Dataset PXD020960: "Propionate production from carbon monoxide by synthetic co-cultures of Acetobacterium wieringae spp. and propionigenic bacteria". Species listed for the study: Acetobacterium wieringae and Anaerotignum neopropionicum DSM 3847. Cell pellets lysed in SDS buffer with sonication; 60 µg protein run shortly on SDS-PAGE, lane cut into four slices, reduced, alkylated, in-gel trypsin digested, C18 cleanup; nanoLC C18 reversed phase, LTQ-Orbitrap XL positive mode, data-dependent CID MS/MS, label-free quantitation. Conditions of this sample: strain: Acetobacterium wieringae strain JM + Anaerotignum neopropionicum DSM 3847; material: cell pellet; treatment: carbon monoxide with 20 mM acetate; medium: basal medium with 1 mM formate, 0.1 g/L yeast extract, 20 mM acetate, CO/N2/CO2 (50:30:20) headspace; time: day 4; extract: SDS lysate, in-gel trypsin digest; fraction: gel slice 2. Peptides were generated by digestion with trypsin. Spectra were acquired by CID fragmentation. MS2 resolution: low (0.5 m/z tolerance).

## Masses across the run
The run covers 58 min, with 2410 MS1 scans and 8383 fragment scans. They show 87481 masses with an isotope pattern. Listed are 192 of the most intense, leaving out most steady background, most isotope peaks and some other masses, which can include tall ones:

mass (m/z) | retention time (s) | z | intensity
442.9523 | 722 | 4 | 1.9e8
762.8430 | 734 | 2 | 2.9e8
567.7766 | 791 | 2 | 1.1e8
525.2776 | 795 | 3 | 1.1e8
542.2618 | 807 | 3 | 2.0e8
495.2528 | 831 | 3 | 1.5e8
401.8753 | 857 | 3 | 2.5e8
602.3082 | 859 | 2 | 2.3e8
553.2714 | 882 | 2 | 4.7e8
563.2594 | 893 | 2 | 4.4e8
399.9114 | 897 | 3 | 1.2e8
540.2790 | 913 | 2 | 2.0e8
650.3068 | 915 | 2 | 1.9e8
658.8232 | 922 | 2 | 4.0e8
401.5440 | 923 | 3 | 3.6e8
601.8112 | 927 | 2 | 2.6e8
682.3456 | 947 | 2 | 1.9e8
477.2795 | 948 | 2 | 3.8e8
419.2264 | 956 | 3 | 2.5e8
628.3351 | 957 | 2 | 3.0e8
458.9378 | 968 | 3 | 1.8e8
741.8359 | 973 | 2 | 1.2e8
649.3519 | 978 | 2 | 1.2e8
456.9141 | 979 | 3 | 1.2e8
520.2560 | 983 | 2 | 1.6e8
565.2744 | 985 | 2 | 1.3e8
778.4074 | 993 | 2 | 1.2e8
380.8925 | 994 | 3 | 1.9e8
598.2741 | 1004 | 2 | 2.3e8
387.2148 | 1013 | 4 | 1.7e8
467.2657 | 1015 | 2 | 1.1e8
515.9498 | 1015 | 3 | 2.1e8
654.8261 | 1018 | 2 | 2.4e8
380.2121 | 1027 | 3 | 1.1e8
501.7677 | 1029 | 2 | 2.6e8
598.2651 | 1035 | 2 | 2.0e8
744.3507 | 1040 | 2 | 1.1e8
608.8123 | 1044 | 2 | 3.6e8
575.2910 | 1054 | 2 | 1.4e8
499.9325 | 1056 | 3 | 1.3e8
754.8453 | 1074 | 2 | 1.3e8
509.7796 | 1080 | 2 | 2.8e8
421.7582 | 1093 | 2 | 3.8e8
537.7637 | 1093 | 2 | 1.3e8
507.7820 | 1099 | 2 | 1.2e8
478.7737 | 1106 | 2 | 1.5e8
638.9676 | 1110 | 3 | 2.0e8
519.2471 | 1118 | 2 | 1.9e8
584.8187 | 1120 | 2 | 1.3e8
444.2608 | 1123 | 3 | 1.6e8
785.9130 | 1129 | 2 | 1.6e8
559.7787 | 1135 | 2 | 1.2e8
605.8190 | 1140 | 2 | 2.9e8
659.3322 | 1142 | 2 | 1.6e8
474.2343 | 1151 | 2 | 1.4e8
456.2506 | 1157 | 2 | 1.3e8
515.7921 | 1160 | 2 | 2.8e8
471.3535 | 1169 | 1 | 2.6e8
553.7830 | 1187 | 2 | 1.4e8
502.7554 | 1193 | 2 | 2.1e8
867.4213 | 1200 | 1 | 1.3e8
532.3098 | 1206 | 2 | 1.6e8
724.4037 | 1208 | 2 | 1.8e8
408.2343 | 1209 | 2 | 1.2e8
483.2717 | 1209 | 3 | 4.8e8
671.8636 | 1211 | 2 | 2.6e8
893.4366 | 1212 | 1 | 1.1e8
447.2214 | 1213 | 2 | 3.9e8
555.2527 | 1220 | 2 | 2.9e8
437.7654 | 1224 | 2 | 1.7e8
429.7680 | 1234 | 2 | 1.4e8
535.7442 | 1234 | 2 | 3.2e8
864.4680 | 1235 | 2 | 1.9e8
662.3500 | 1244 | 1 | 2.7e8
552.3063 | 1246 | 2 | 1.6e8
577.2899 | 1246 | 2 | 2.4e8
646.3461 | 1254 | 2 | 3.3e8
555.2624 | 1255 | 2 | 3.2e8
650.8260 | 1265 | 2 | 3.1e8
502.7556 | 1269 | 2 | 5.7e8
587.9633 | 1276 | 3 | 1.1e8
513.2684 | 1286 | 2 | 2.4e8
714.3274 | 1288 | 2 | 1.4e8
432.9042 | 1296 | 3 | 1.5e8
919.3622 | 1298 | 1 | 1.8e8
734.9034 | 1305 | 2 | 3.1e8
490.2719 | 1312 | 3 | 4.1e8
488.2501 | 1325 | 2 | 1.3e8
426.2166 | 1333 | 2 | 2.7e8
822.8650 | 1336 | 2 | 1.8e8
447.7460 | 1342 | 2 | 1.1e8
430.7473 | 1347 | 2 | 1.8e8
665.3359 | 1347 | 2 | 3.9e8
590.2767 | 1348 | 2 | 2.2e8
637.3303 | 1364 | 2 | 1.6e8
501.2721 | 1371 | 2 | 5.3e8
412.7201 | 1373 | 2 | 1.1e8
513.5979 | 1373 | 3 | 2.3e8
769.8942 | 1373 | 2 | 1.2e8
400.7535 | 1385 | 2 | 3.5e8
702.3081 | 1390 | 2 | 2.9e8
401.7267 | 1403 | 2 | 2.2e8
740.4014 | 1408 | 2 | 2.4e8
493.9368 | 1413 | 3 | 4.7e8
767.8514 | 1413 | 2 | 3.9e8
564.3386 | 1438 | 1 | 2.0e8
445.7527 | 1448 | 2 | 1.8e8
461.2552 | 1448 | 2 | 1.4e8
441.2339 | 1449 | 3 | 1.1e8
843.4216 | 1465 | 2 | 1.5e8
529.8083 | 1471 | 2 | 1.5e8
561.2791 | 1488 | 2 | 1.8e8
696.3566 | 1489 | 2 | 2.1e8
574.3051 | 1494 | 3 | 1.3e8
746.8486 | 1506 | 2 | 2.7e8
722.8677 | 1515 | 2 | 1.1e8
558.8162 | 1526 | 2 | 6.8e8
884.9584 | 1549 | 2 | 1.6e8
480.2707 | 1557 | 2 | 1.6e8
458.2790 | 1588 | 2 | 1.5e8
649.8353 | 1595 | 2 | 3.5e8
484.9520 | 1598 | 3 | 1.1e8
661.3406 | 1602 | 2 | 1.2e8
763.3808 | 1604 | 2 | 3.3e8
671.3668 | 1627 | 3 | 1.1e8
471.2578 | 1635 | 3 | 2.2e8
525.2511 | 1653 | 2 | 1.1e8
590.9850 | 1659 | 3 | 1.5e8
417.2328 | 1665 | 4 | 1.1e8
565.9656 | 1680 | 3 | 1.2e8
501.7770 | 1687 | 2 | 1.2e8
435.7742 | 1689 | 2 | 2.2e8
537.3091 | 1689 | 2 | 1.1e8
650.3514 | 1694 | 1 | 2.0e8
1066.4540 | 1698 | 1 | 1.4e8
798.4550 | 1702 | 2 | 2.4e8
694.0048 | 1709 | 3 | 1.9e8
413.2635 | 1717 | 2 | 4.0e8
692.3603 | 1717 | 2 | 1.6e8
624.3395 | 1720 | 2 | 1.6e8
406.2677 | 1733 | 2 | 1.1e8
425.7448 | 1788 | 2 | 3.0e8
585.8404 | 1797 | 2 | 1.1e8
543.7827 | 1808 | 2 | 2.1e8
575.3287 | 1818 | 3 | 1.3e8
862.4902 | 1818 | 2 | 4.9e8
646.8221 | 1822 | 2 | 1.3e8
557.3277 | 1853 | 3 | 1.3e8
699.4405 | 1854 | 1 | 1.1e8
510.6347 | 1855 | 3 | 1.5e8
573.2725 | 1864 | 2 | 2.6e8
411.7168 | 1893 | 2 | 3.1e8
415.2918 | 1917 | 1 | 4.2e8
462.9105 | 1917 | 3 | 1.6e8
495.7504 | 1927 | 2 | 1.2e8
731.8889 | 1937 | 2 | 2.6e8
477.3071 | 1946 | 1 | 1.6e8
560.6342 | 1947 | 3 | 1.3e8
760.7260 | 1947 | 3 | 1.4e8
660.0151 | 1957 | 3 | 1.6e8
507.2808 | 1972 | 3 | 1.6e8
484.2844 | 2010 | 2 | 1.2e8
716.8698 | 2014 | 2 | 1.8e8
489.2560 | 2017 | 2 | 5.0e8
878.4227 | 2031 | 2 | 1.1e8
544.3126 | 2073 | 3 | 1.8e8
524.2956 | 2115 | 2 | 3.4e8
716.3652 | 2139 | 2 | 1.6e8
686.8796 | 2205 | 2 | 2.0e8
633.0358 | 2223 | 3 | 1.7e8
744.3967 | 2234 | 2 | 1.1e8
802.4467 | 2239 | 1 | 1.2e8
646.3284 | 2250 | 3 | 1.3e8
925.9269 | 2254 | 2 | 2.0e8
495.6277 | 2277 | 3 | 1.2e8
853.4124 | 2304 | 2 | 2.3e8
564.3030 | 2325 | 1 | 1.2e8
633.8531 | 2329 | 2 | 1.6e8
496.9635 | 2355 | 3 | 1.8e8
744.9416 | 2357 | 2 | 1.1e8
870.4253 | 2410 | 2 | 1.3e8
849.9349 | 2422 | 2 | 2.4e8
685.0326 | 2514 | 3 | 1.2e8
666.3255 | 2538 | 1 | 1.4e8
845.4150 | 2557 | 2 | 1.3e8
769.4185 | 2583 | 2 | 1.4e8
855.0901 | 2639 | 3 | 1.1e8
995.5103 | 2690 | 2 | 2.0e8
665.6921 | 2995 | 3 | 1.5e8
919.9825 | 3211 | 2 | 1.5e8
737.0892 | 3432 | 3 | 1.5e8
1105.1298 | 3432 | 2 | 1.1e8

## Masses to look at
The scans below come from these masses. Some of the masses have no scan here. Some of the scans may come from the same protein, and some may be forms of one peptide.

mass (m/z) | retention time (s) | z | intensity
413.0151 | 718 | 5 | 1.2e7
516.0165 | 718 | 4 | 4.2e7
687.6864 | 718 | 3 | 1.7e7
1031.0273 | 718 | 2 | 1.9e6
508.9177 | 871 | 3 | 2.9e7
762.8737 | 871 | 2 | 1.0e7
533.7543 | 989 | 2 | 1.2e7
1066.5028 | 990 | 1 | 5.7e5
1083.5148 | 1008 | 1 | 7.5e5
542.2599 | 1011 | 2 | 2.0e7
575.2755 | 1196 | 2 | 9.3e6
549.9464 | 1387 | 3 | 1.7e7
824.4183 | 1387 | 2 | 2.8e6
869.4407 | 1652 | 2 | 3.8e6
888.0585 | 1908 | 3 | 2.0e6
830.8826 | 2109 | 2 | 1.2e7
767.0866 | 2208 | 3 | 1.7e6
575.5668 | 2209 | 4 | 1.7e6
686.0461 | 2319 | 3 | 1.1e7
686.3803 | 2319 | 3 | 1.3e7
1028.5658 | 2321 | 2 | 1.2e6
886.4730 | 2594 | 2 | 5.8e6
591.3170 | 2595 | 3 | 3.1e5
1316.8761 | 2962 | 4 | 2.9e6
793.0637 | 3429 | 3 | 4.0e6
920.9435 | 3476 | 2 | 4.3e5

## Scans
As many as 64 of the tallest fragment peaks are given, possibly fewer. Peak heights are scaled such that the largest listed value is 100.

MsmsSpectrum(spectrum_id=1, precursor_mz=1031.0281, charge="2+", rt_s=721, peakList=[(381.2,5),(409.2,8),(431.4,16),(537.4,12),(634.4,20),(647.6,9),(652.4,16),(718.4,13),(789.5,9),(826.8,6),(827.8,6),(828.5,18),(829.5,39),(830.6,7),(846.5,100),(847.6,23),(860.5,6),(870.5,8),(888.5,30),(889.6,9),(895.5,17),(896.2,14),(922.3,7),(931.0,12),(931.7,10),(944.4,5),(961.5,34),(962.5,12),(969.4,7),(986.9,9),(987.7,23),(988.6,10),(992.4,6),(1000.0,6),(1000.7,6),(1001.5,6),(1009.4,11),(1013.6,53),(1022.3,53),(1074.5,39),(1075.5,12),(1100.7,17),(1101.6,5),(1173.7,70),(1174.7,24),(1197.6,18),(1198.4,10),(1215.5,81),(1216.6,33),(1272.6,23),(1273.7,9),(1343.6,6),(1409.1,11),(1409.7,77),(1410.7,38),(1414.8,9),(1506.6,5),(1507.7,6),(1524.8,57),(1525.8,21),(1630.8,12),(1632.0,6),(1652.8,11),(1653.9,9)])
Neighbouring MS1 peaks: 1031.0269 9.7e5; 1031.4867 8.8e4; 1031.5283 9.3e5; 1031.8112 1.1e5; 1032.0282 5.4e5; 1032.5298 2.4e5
Best match: VTAHKDHVVLDQASEAQGR
Probability: 99%
Runners-up: none found
Annotated peaks: 846.5: y8, 1215.5: b11, 1409.7: y13, 1173.7: y11, 1524.8: y14, 1022.3: precursor-H2O++, 1074.5: y10, 1410.7: y13 isotope, 961.5: y9, 1216.6: b11 isotope, 888.5: b8, 1174.7: y11 isotope, 847.6: y8 isotope, 987.7: b9, 1272.6: y12, 1525.8: y14 isotope, 634.4: b6-H2O, 828.5: y8-H2O, 1197.6: b11-H2O, 895.5: y16++, 1100.7: b10, 652.4: b6, 431.4: y4, 718.4: y7, 931.0: y17++, 962.5: y9 isotope, 1075.5: y10 isotope, 537.4: b5, 1630.8: b15, 1652.8: y15, 988.6: b9 isotope, 1198.4: b11-H2O isotope, 889.6: b8 isotope, 1414.8: b13, 1273.7: y12 isotope, 789.5: b7, 1653.9: y15 isotope, 870.5: b8-H2O, 409.2: b4, 826.8: y15++, 1507.7: y14-NH3, 860.5: a8, 1632.0: b15 isotope, 1343.6: b12, 1101.6: b10 isotope, 944.4: y9-NH3, 381.2: a4

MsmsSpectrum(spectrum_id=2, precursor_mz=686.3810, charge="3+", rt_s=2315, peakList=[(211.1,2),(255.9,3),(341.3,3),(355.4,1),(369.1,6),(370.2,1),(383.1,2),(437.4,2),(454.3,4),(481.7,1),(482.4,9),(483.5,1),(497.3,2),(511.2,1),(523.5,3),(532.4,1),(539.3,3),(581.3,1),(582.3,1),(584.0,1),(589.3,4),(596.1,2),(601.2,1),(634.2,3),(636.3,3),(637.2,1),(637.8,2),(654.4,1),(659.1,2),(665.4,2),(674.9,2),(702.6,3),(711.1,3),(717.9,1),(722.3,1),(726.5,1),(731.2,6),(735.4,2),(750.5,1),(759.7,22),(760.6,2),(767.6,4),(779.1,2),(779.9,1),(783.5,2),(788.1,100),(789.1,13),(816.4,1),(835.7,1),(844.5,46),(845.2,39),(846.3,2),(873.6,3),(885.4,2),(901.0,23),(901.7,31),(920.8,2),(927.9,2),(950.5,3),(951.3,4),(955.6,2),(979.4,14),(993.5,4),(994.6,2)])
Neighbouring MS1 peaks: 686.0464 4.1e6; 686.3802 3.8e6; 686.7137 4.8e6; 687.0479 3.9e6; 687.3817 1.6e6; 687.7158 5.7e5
Best match: VGVIIGGGSGHEPLFLGYVGK at M+1
Probability: 99%
Runners-up: none found
Annotated peaks: 788.1: y16++, 844.5: y17++, 901.0: y18++, 759.7: y15++, 979.4: y20++, 482.4: b5, 369.1: b4, 731.2: y14++, 454.3: a5, 993.5: y9, 767.6: b16++, 255.9: b3, 950.5: y19++, 636.3: y6, 711.1: b15++, 539.3: b6, 659.1: y12++, 783.5: y7, 955.6: b20++, 994.6: y9 isotope, 637.2: y6 isotope, 483.5: b5 isotope, 370.2: b4 isotope

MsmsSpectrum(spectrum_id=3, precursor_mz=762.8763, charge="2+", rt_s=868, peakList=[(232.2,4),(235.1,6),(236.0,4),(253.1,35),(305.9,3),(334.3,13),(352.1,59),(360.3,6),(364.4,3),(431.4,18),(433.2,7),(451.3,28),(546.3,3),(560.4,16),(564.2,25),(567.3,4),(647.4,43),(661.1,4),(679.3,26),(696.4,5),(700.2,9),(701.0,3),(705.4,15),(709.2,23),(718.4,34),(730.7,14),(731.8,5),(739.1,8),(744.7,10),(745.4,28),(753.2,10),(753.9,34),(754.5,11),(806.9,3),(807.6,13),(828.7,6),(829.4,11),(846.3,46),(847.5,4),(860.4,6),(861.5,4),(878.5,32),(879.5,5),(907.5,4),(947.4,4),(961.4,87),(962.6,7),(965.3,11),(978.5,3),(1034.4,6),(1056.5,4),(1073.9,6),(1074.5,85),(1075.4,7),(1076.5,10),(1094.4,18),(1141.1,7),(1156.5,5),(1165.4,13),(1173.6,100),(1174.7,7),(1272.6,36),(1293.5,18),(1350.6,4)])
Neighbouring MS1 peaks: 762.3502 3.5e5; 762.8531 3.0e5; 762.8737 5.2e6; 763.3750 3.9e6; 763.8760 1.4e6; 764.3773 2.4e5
Relative to scan 1, the neutral mass is about 536.30 Da lighter. Shared peaks include scan 1's y4, y7, y8, y9, y10, y11 and y12. Moved by the same mass: that scan's b7 to 253.1 (b2 here), b8 to 352.1 (b3 here), b9 to 451.3 (b4 here), b10 to 564.2 (b5 here), b11 to 679.3 (b6 here).
Best match: DHVVLDQASEAQGR
Probability: 99%
Runners-up: none found
Annotated peaks: 1173.6: y11, 961.4: y9, 1074.5: y10, 352.1: b3, 846.3: y8, 647.4: y6, 1272.6: y12, 253.1: b2, 718.4: y7, 753.9: precursor-H2O++, 878.5: b8, 451.3: b4, 679.3: b6, 564.2: b5, 1094.4: b10, 1293.5: b12, 431.4: y4, 560.4: y5, 705.4: y13++, 334.3: b3-H2O, 1165.4: b11, 807.6: b7, 965.3: b9, 829.4: y8-NH3, 1076.5: b10-H2O, 700.2: y7-H2O, 433.2: b4-H2O, 1174.7: y11 isotope, 962.6: y9 isotope, 1075.4: y10 isotope, 360.3: y3, 860.4: b8-H2O, 235.1: b2-H2O, 879.5: b8 isotope, 1156.5: y11-NH3, 847.5: y8 isotope, 947.4: b9-H2O, 232.2: y2, 1350.6: b13, 1056.5: y10-H2O, 546.3: b5-H2O

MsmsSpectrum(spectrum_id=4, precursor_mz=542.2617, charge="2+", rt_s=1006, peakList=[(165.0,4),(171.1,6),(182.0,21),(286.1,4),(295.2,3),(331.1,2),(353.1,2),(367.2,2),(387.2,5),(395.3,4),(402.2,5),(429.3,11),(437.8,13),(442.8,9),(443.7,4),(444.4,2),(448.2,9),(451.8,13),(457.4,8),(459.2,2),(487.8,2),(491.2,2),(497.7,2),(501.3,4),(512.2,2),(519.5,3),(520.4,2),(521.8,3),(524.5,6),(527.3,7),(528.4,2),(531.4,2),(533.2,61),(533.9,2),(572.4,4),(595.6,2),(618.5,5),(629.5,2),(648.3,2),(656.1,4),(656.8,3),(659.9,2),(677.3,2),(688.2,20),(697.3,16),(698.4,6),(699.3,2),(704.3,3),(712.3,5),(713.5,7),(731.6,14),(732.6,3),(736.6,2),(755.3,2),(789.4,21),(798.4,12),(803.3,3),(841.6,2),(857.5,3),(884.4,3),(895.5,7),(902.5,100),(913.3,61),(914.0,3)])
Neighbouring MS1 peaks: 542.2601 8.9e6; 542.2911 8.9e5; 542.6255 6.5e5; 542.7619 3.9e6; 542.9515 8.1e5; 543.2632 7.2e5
Best match: AVDTGKGC[Carbamidomethyl]IY
Probability: 99%
Runners-up: none found
Annotated peaks: 902.5: b9, 533.2: precursor-H2O++, 913.3: y8, 182.0: y1, 789.4: b8, 697.3: y6, 451.8: b9++, 798.4: y7, 442.8: b9-H2O++, 448.2: y8-H2O++, 457.4: y8++, 895.5: y8-H2O, 698.4: y6 isotope, 171.1: b2, 387.2: b4, 286.1: b3, 572.4: b6, 884.4: b9-H2O, 295.2: y2, 512.2: y4

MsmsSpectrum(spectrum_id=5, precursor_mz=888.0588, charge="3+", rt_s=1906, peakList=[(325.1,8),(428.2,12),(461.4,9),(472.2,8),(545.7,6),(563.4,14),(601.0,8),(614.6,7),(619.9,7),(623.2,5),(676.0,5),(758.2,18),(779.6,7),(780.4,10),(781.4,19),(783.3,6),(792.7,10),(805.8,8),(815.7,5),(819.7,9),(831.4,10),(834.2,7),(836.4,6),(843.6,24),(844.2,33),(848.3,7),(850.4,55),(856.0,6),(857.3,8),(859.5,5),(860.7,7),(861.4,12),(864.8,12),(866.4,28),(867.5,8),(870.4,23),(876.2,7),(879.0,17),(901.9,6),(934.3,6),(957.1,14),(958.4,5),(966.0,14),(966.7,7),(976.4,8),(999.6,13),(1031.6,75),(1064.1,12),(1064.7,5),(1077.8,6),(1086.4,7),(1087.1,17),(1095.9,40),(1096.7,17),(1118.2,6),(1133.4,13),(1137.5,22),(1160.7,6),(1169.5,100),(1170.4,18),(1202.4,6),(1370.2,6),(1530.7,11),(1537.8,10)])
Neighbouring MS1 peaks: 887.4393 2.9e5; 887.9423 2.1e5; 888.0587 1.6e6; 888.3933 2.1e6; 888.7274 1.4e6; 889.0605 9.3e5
Best match: GGPIFEMEDGDM[Oxidation]EIGM[Oxidation]GIHGEPGVR
Probability: 99%
Runners-up: none found
Annotated peaks: 1169.5: y21++, 1031.6: y19++, 850.4: y23+++, 1095.9: y20++, 844.2: y16++, 758.2: y14++, 1087.1: y20-H2O++, 563.4: y11++ or y16+++, 966.0: y18++, 861.4: b8, 428.2: y4, 780.4: y21+++, 1537.8: b14, 461.4: y9++, 325.1: b4, 472.2: b5, 976.4: b9, 619.9: y12++, 1160.7: y21-H2O++, 1118.2: b21++, 815.7: y15++, 958.4: b9-H2O

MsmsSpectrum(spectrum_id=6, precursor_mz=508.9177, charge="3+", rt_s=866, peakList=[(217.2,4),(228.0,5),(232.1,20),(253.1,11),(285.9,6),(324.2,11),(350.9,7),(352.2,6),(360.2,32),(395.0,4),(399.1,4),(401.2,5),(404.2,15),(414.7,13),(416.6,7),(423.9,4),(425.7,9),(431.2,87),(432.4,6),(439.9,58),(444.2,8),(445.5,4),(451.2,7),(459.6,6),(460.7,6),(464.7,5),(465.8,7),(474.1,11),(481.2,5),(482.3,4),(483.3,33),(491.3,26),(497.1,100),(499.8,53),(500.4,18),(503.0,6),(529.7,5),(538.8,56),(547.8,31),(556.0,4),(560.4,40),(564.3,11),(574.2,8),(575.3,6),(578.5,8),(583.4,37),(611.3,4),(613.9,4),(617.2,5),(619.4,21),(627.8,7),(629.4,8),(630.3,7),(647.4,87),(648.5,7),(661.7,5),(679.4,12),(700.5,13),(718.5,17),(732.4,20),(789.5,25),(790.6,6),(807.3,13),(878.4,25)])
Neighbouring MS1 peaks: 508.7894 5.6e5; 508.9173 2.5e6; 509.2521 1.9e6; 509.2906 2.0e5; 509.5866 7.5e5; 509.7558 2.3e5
Same neutral mass as scan 3, at another charge and at about the same time. Recurring here: that scan's b6, b7, b8, y2, y3, y4, y5 and y7.
Best match: DHVVLDQASEAQGR
Probability: 99%
Runners-up: none found
Annotated peaks: 431.2: y4, 647.4: y6 or b12++, 439.9: b8++, 538.8: b10-H2O++, 560.4: y5, 583.4: b11++, 483.3: b9++, 360.2: y3, 547.8: b10++, 789.5: b7-H2O, 878.4: b8, 232.1: y2, 718.5: y7, 404.2: b7++, 414.7: y8-H2O++, 807.3: b7, 679.4: b6, 324.2: a3 or y6++, 564.3: b5, 253.1: b2, 578.5: y11-H2O++, 629.4: y6-H2O, 451.2: b4, 432.4: y4 isotope, 790.6: b7-H2O isotope, 352.2: b3, 481.2: y9++, 423.9: y8++

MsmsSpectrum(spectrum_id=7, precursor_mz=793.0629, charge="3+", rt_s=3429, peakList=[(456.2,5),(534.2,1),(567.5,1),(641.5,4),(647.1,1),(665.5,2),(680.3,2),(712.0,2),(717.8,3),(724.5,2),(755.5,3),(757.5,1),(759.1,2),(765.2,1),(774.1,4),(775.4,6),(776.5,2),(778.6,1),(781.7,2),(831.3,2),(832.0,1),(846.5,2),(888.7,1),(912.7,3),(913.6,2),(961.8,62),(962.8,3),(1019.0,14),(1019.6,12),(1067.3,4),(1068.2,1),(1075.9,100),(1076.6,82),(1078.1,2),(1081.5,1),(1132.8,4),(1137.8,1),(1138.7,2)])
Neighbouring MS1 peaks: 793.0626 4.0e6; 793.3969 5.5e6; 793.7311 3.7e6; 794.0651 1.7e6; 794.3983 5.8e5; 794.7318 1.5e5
Best match: LINDPYDVVEEMLAGYVTAHK
Probability: 90%
Runners-up: none found
Annotated peaks: 1075.9: y19++, 961.8: y17++ or b17++, 1019.0: y18++, 775.4: y7, 1132.8: y20++, 774.1: y14++, 755.5: y20+++, 717.8: y19+++, 776.5: y7 isotope, 846.5: y8

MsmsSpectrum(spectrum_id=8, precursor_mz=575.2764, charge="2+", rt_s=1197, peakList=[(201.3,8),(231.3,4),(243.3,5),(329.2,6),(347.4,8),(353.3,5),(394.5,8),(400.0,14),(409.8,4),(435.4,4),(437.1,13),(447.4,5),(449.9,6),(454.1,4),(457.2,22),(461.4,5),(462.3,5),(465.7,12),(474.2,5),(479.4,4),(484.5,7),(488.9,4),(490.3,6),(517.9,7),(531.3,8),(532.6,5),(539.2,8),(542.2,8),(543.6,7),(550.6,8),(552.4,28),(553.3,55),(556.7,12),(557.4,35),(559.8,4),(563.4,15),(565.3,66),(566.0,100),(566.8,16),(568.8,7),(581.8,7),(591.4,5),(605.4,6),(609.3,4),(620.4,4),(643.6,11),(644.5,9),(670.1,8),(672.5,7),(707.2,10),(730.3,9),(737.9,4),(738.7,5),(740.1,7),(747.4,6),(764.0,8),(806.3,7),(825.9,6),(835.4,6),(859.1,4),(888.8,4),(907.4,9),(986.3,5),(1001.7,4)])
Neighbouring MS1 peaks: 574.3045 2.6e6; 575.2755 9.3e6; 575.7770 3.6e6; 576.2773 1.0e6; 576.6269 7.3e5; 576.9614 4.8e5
Best match: no peptide assigned

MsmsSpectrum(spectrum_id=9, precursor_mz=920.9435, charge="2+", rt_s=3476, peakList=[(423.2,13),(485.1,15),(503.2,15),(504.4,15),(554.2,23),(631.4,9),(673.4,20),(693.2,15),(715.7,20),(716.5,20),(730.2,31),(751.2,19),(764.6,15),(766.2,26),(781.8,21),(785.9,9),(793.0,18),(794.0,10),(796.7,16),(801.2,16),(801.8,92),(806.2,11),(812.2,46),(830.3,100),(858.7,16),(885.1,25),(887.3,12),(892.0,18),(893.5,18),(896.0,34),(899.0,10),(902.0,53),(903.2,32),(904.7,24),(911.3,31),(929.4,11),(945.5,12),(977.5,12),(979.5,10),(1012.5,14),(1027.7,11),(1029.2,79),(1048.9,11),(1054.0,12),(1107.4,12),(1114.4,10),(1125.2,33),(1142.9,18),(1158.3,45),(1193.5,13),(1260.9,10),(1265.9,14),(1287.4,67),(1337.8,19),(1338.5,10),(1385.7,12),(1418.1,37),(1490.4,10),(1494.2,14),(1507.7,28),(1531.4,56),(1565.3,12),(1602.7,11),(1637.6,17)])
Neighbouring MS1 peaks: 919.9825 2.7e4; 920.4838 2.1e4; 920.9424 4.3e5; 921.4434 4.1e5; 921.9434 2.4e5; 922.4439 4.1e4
Best match: LINDPYDVVEEMLAGY
Probability: 99%
Runners-up: none found
Annotated peaks: 1029.2: b9, 1287.4: b11, 1531.4: b13, 812.2: y7, 1158.3: b10, 1125.2: y10, 911.3: y8, 554.2: y5, 423.2: y4, 1385.7: y12, 1602.7: b14

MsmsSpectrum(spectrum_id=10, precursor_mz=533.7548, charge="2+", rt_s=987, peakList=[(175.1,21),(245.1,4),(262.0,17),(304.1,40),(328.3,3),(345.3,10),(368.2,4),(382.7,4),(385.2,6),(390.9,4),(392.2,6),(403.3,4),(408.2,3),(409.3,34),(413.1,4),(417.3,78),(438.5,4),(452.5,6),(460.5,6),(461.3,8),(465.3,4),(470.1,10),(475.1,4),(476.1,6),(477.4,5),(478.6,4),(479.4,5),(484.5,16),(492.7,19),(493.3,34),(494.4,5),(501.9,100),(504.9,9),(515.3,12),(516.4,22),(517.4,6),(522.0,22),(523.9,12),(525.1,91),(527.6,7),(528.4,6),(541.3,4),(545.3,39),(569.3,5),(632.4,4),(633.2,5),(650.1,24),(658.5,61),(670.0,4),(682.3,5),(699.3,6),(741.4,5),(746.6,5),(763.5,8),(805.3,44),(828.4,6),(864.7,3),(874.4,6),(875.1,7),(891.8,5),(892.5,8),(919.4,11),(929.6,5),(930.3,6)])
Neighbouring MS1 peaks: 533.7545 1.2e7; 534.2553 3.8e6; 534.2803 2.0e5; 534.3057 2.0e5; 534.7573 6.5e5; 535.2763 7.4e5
Best match: M[Oxidation]NM[Oxidation]LQLER
Probability: 99%
Runners-up: none found
Annotated peaks: 525.1: precursor-H2O++, 417.3: y3, 658.5: y5, 805.3: y6, 304.1: y2, 545.3: y4, 409.3: b3, 650.1: b5, 522.0: b4, 175.1: y1, 262.0: b2, 919.4: y7, 892.5: b7, 763.5: b6, 392.2: b3-NH3, 874.4: b7-H2O, 633.2: b5-NH3, 245.1: b2-NH3

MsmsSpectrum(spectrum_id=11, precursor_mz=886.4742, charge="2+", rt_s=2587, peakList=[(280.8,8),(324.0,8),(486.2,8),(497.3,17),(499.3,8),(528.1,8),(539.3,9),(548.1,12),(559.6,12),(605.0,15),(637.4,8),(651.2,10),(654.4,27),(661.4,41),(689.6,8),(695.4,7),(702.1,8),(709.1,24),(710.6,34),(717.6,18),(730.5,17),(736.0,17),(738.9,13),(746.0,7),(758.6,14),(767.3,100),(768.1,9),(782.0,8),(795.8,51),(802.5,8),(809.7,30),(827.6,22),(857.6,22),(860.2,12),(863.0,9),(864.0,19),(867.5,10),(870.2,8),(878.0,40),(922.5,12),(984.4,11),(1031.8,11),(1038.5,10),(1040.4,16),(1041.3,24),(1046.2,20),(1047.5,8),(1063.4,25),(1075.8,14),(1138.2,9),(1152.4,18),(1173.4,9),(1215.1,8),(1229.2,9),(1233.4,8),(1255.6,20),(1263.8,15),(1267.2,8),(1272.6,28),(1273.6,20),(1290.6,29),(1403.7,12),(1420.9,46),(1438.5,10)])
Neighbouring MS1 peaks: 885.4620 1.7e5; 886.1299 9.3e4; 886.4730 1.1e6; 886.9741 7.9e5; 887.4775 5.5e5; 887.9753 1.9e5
Best match: VGVIIGGGSGHEPLFLGY
Probability: 99%
Runners-up: none found
Annotated peaks: 767.3: b16++, 795.8: b17++, 1420.9: b15, 710.6: b15++, 1290.6: y13, 1272.6: y13-H2O, 1063.4: b12, 709.1: y6, 1255.6: b14-H2O, 1403.7: y14, 539.3: b6, 1233.4: y12, 499.3: y4

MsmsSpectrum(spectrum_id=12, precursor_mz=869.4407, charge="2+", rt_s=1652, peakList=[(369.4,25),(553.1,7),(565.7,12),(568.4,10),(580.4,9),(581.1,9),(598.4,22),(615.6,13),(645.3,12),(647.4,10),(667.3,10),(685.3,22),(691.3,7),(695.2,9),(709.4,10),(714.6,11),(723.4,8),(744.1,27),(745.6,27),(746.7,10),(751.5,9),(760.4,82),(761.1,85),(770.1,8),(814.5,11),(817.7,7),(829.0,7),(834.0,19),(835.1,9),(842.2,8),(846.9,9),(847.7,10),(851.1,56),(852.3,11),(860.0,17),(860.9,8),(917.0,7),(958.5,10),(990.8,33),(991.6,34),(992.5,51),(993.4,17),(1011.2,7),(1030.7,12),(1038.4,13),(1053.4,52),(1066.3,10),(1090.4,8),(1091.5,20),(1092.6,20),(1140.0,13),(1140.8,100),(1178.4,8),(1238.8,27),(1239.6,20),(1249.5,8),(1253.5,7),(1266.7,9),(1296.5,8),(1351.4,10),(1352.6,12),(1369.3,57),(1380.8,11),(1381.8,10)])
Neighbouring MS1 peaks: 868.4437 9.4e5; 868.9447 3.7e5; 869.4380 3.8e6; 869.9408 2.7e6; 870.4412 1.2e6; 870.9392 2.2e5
Best match: no reliable match

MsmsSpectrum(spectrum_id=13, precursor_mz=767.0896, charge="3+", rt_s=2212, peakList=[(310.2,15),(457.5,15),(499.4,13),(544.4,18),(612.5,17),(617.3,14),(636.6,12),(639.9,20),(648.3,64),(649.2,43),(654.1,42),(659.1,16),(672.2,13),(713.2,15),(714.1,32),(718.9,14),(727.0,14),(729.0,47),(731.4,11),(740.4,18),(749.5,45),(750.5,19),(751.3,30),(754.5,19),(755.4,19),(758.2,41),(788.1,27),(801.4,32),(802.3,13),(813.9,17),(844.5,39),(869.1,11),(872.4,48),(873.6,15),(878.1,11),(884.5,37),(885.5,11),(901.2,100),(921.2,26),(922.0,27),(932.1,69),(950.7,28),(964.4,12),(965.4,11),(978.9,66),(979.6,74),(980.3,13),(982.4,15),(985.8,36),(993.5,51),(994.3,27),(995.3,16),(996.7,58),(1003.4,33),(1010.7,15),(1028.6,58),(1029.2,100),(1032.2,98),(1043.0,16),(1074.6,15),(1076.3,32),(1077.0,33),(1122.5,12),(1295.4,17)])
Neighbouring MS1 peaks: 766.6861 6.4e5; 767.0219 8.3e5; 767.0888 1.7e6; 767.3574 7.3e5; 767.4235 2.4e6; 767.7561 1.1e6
Best match: DKVGVIIGGGSGHEPLFLGYVGK
Probability: 98%
Runners-up: none found
Annotated peaks: 901.2: y18++, 978.9: y20++, 1028.6: y21++, 993.5: y9, 729.0: y22+++, 654.1: b14++, 844.5: y17++, 1077.0: b22++, 950.7: y19++, 994.3: y9 isotope, 788.1: y16++, 754.5: a8, 659.1: y12++, 499.4: b5, 636.6: y6, 1122.5: y10

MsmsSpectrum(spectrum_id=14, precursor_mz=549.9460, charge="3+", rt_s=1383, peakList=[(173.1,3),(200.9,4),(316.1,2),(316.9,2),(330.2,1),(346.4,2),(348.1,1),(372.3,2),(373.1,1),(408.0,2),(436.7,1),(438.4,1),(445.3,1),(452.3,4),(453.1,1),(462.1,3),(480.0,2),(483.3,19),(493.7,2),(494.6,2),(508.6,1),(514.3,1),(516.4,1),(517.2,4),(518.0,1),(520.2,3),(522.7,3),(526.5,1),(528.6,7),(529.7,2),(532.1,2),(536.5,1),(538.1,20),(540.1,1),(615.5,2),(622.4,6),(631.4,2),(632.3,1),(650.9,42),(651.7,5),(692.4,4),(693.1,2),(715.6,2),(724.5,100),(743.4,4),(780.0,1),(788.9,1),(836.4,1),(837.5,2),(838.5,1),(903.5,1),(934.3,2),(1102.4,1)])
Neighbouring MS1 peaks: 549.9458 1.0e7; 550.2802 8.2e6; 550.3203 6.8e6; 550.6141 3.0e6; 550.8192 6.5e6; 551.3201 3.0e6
Best match: AEM[Oxidation]GGDLDEVVAVAKK
Probability: 99%
Runners-up: none found
Annotated peaks: 724.5: y14++, 650.9: y13++, 483.3: y14+++, 622.4: y12++, 200.9: b2, 517.2: b10++, 462.1: b5, 173.1: a2, 615.5: y6, 480.0: y9++

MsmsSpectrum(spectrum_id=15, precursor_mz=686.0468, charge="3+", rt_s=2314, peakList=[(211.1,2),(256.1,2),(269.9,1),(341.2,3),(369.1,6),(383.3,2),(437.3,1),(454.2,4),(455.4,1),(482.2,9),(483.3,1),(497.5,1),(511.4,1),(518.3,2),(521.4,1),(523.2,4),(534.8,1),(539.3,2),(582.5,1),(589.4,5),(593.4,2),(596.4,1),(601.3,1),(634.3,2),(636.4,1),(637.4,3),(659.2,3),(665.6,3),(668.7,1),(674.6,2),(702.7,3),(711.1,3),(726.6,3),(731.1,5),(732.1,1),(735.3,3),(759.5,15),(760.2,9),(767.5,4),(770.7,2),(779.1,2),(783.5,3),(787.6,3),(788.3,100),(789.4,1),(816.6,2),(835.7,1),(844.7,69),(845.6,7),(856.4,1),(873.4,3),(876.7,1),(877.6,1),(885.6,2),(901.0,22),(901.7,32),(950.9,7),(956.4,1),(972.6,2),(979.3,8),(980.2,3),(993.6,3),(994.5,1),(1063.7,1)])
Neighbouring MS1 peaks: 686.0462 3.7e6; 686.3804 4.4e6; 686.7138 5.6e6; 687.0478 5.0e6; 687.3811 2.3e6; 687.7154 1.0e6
Relative to scan 13, this peptide measures about 243.13 Da lighter. The peaks in common include scan 13's y9, y16++, y17++ and y18++. Moved by the same mass: that scan's b5 to 256.1 (b3 here).
Best match: VGVIIGGGSGHEPLFLGYVGK
Probability: 99%
Runners-up: none found
Annotated peaks: 788.3: y16++, 844.7: y17++, 901.0: y18++, 759.5: y15++, 482.2: b5, 369.1: b4, 731.1: y14++, 523.2: y5, 767.5: b16++, 637.4: b14++, 341.2: a4, 993.6: y9, 783.5: y7, 539.3: b6, 256.1: b3, 483.3: b5 isotope, 994.5: y9 isotope

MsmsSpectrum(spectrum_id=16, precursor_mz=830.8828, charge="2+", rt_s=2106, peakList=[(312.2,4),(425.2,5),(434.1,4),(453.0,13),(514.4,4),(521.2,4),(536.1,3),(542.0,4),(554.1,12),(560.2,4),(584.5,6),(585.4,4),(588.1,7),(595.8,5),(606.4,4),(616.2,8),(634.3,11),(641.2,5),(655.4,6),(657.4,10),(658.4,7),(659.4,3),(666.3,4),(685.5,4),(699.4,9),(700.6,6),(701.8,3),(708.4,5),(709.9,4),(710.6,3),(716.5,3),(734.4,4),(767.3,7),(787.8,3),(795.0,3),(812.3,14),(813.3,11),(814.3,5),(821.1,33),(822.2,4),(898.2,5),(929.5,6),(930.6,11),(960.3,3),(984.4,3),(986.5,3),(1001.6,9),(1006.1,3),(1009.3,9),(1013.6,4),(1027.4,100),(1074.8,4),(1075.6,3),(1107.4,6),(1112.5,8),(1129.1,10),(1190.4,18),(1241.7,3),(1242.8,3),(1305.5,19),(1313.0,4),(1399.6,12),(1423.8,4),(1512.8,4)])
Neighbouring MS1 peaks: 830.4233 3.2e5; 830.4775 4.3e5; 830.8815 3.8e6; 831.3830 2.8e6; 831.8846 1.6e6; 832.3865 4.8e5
Best match: ELLDYPC[Carbamidomethyl]DTPYFK
Probability: 99%
Runners-up: none found
Annotated peaks: 1027.4: y8, 1305.5: y10, 1190.4: y9, 453.0: b4-H2O, 554.1: y4, 930.6: y7, 634.3: b5, 1009.3: y8-H2O, 616.2: b5-H2O, 655.4: y5, 1107.4: b9, 595.8: y9++, 709.9: y11++

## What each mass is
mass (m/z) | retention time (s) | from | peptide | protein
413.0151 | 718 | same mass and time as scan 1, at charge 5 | VTAHKDHVVLDQASEAQGR | dhaK
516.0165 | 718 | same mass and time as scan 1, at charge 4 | VTAHKDHVVLDQASEAQGR | dhaK
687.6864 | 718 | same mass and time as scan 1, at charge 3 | VTAHKDHVVLDQASEAQGR | dhaK
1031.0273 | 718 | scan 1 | VTAHKDHVVLDQASEAQGR | dhaK
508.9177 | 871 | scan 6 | DHVVLDQASEAQGR | dhaK
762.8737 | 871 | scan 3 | DHVVLDQASEAQGR | dhaK
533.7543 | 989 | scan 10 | M[Oxidation]NM[Oxidation]LQLER | fructose-bisphosphate aldolase (A0ABY6HDV0)
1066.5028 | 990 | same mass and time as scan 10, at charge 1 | M[Oxidation]NM[Oxidation]LQLER | fructose-bisphosphate aldolase (A0ABY6HDV0)
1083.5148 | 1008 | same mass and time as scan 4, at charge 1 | AVDTGKGC[Carbamidomethyl]IY | dhaK
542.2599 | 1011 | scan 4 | AVDTGKGC[Carbamidomethyl]IY | dhaK
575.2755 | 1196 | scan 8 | unlabelled | -
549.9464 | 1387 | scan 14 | AEM[Oxidation]GGDLDEVVAVAKK | dhaK
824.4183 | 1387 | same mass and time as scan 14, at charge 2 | AEM[Oxidation]GGDLDEVVAVAKK | dhaK
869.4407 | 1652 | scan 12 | unlabelled | -
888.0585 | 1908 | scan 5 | GGPIFEMEDGDM[Oxidation]EIGM[Oxidation]GIHGEPGVR | dhaK
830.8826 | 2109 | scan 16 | ELLDYPC[Carbamidomethyl]DTPYFK | dhaK
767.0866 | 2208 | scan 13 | DKVGVIIGGGSGHEPLFLGYVGK | dhaK
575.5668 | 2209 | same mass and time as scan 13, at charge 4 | DKVGVIIGGGSGHEPLFLGYVGK | dhaK
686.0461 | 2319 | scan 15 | VGVIIGGGSGHEPLFLGYVGK | dhaK
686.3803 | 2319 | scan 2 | VGVIIGGGSGHEPLFLGYVGK at M+1 | dhaK
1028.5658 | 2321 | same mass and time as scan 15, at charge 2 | VGVIIGGGSGHEPLFLGYVGK | dhaK
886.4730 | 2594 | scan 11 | VGVIIGGGSGHEPLFLGY | dhaK
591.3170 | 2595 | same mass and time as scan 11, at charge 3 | VGVIIGGGSGHEPLFLGY | dhaK
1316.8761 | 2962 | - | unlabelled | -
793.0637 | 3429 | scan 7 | LINDPYDVVEEMLAGYVTAHK | dhaK
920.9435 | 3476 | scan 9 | LINDPYDVVEEMLAGY | dhaK

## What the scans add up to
- Scans 1, 2, 3, 4, 5, 6, 7, 9, 11, 13, 14, 15 and 16: 11 peptides of Dihydroxyacetone kinase subunit DhaK (dhaK, A0A5D0WI51). These scans cover residues 4-38, 49-71, 97-106, 168-183, 204-228 and 321-333 of its 335 residues.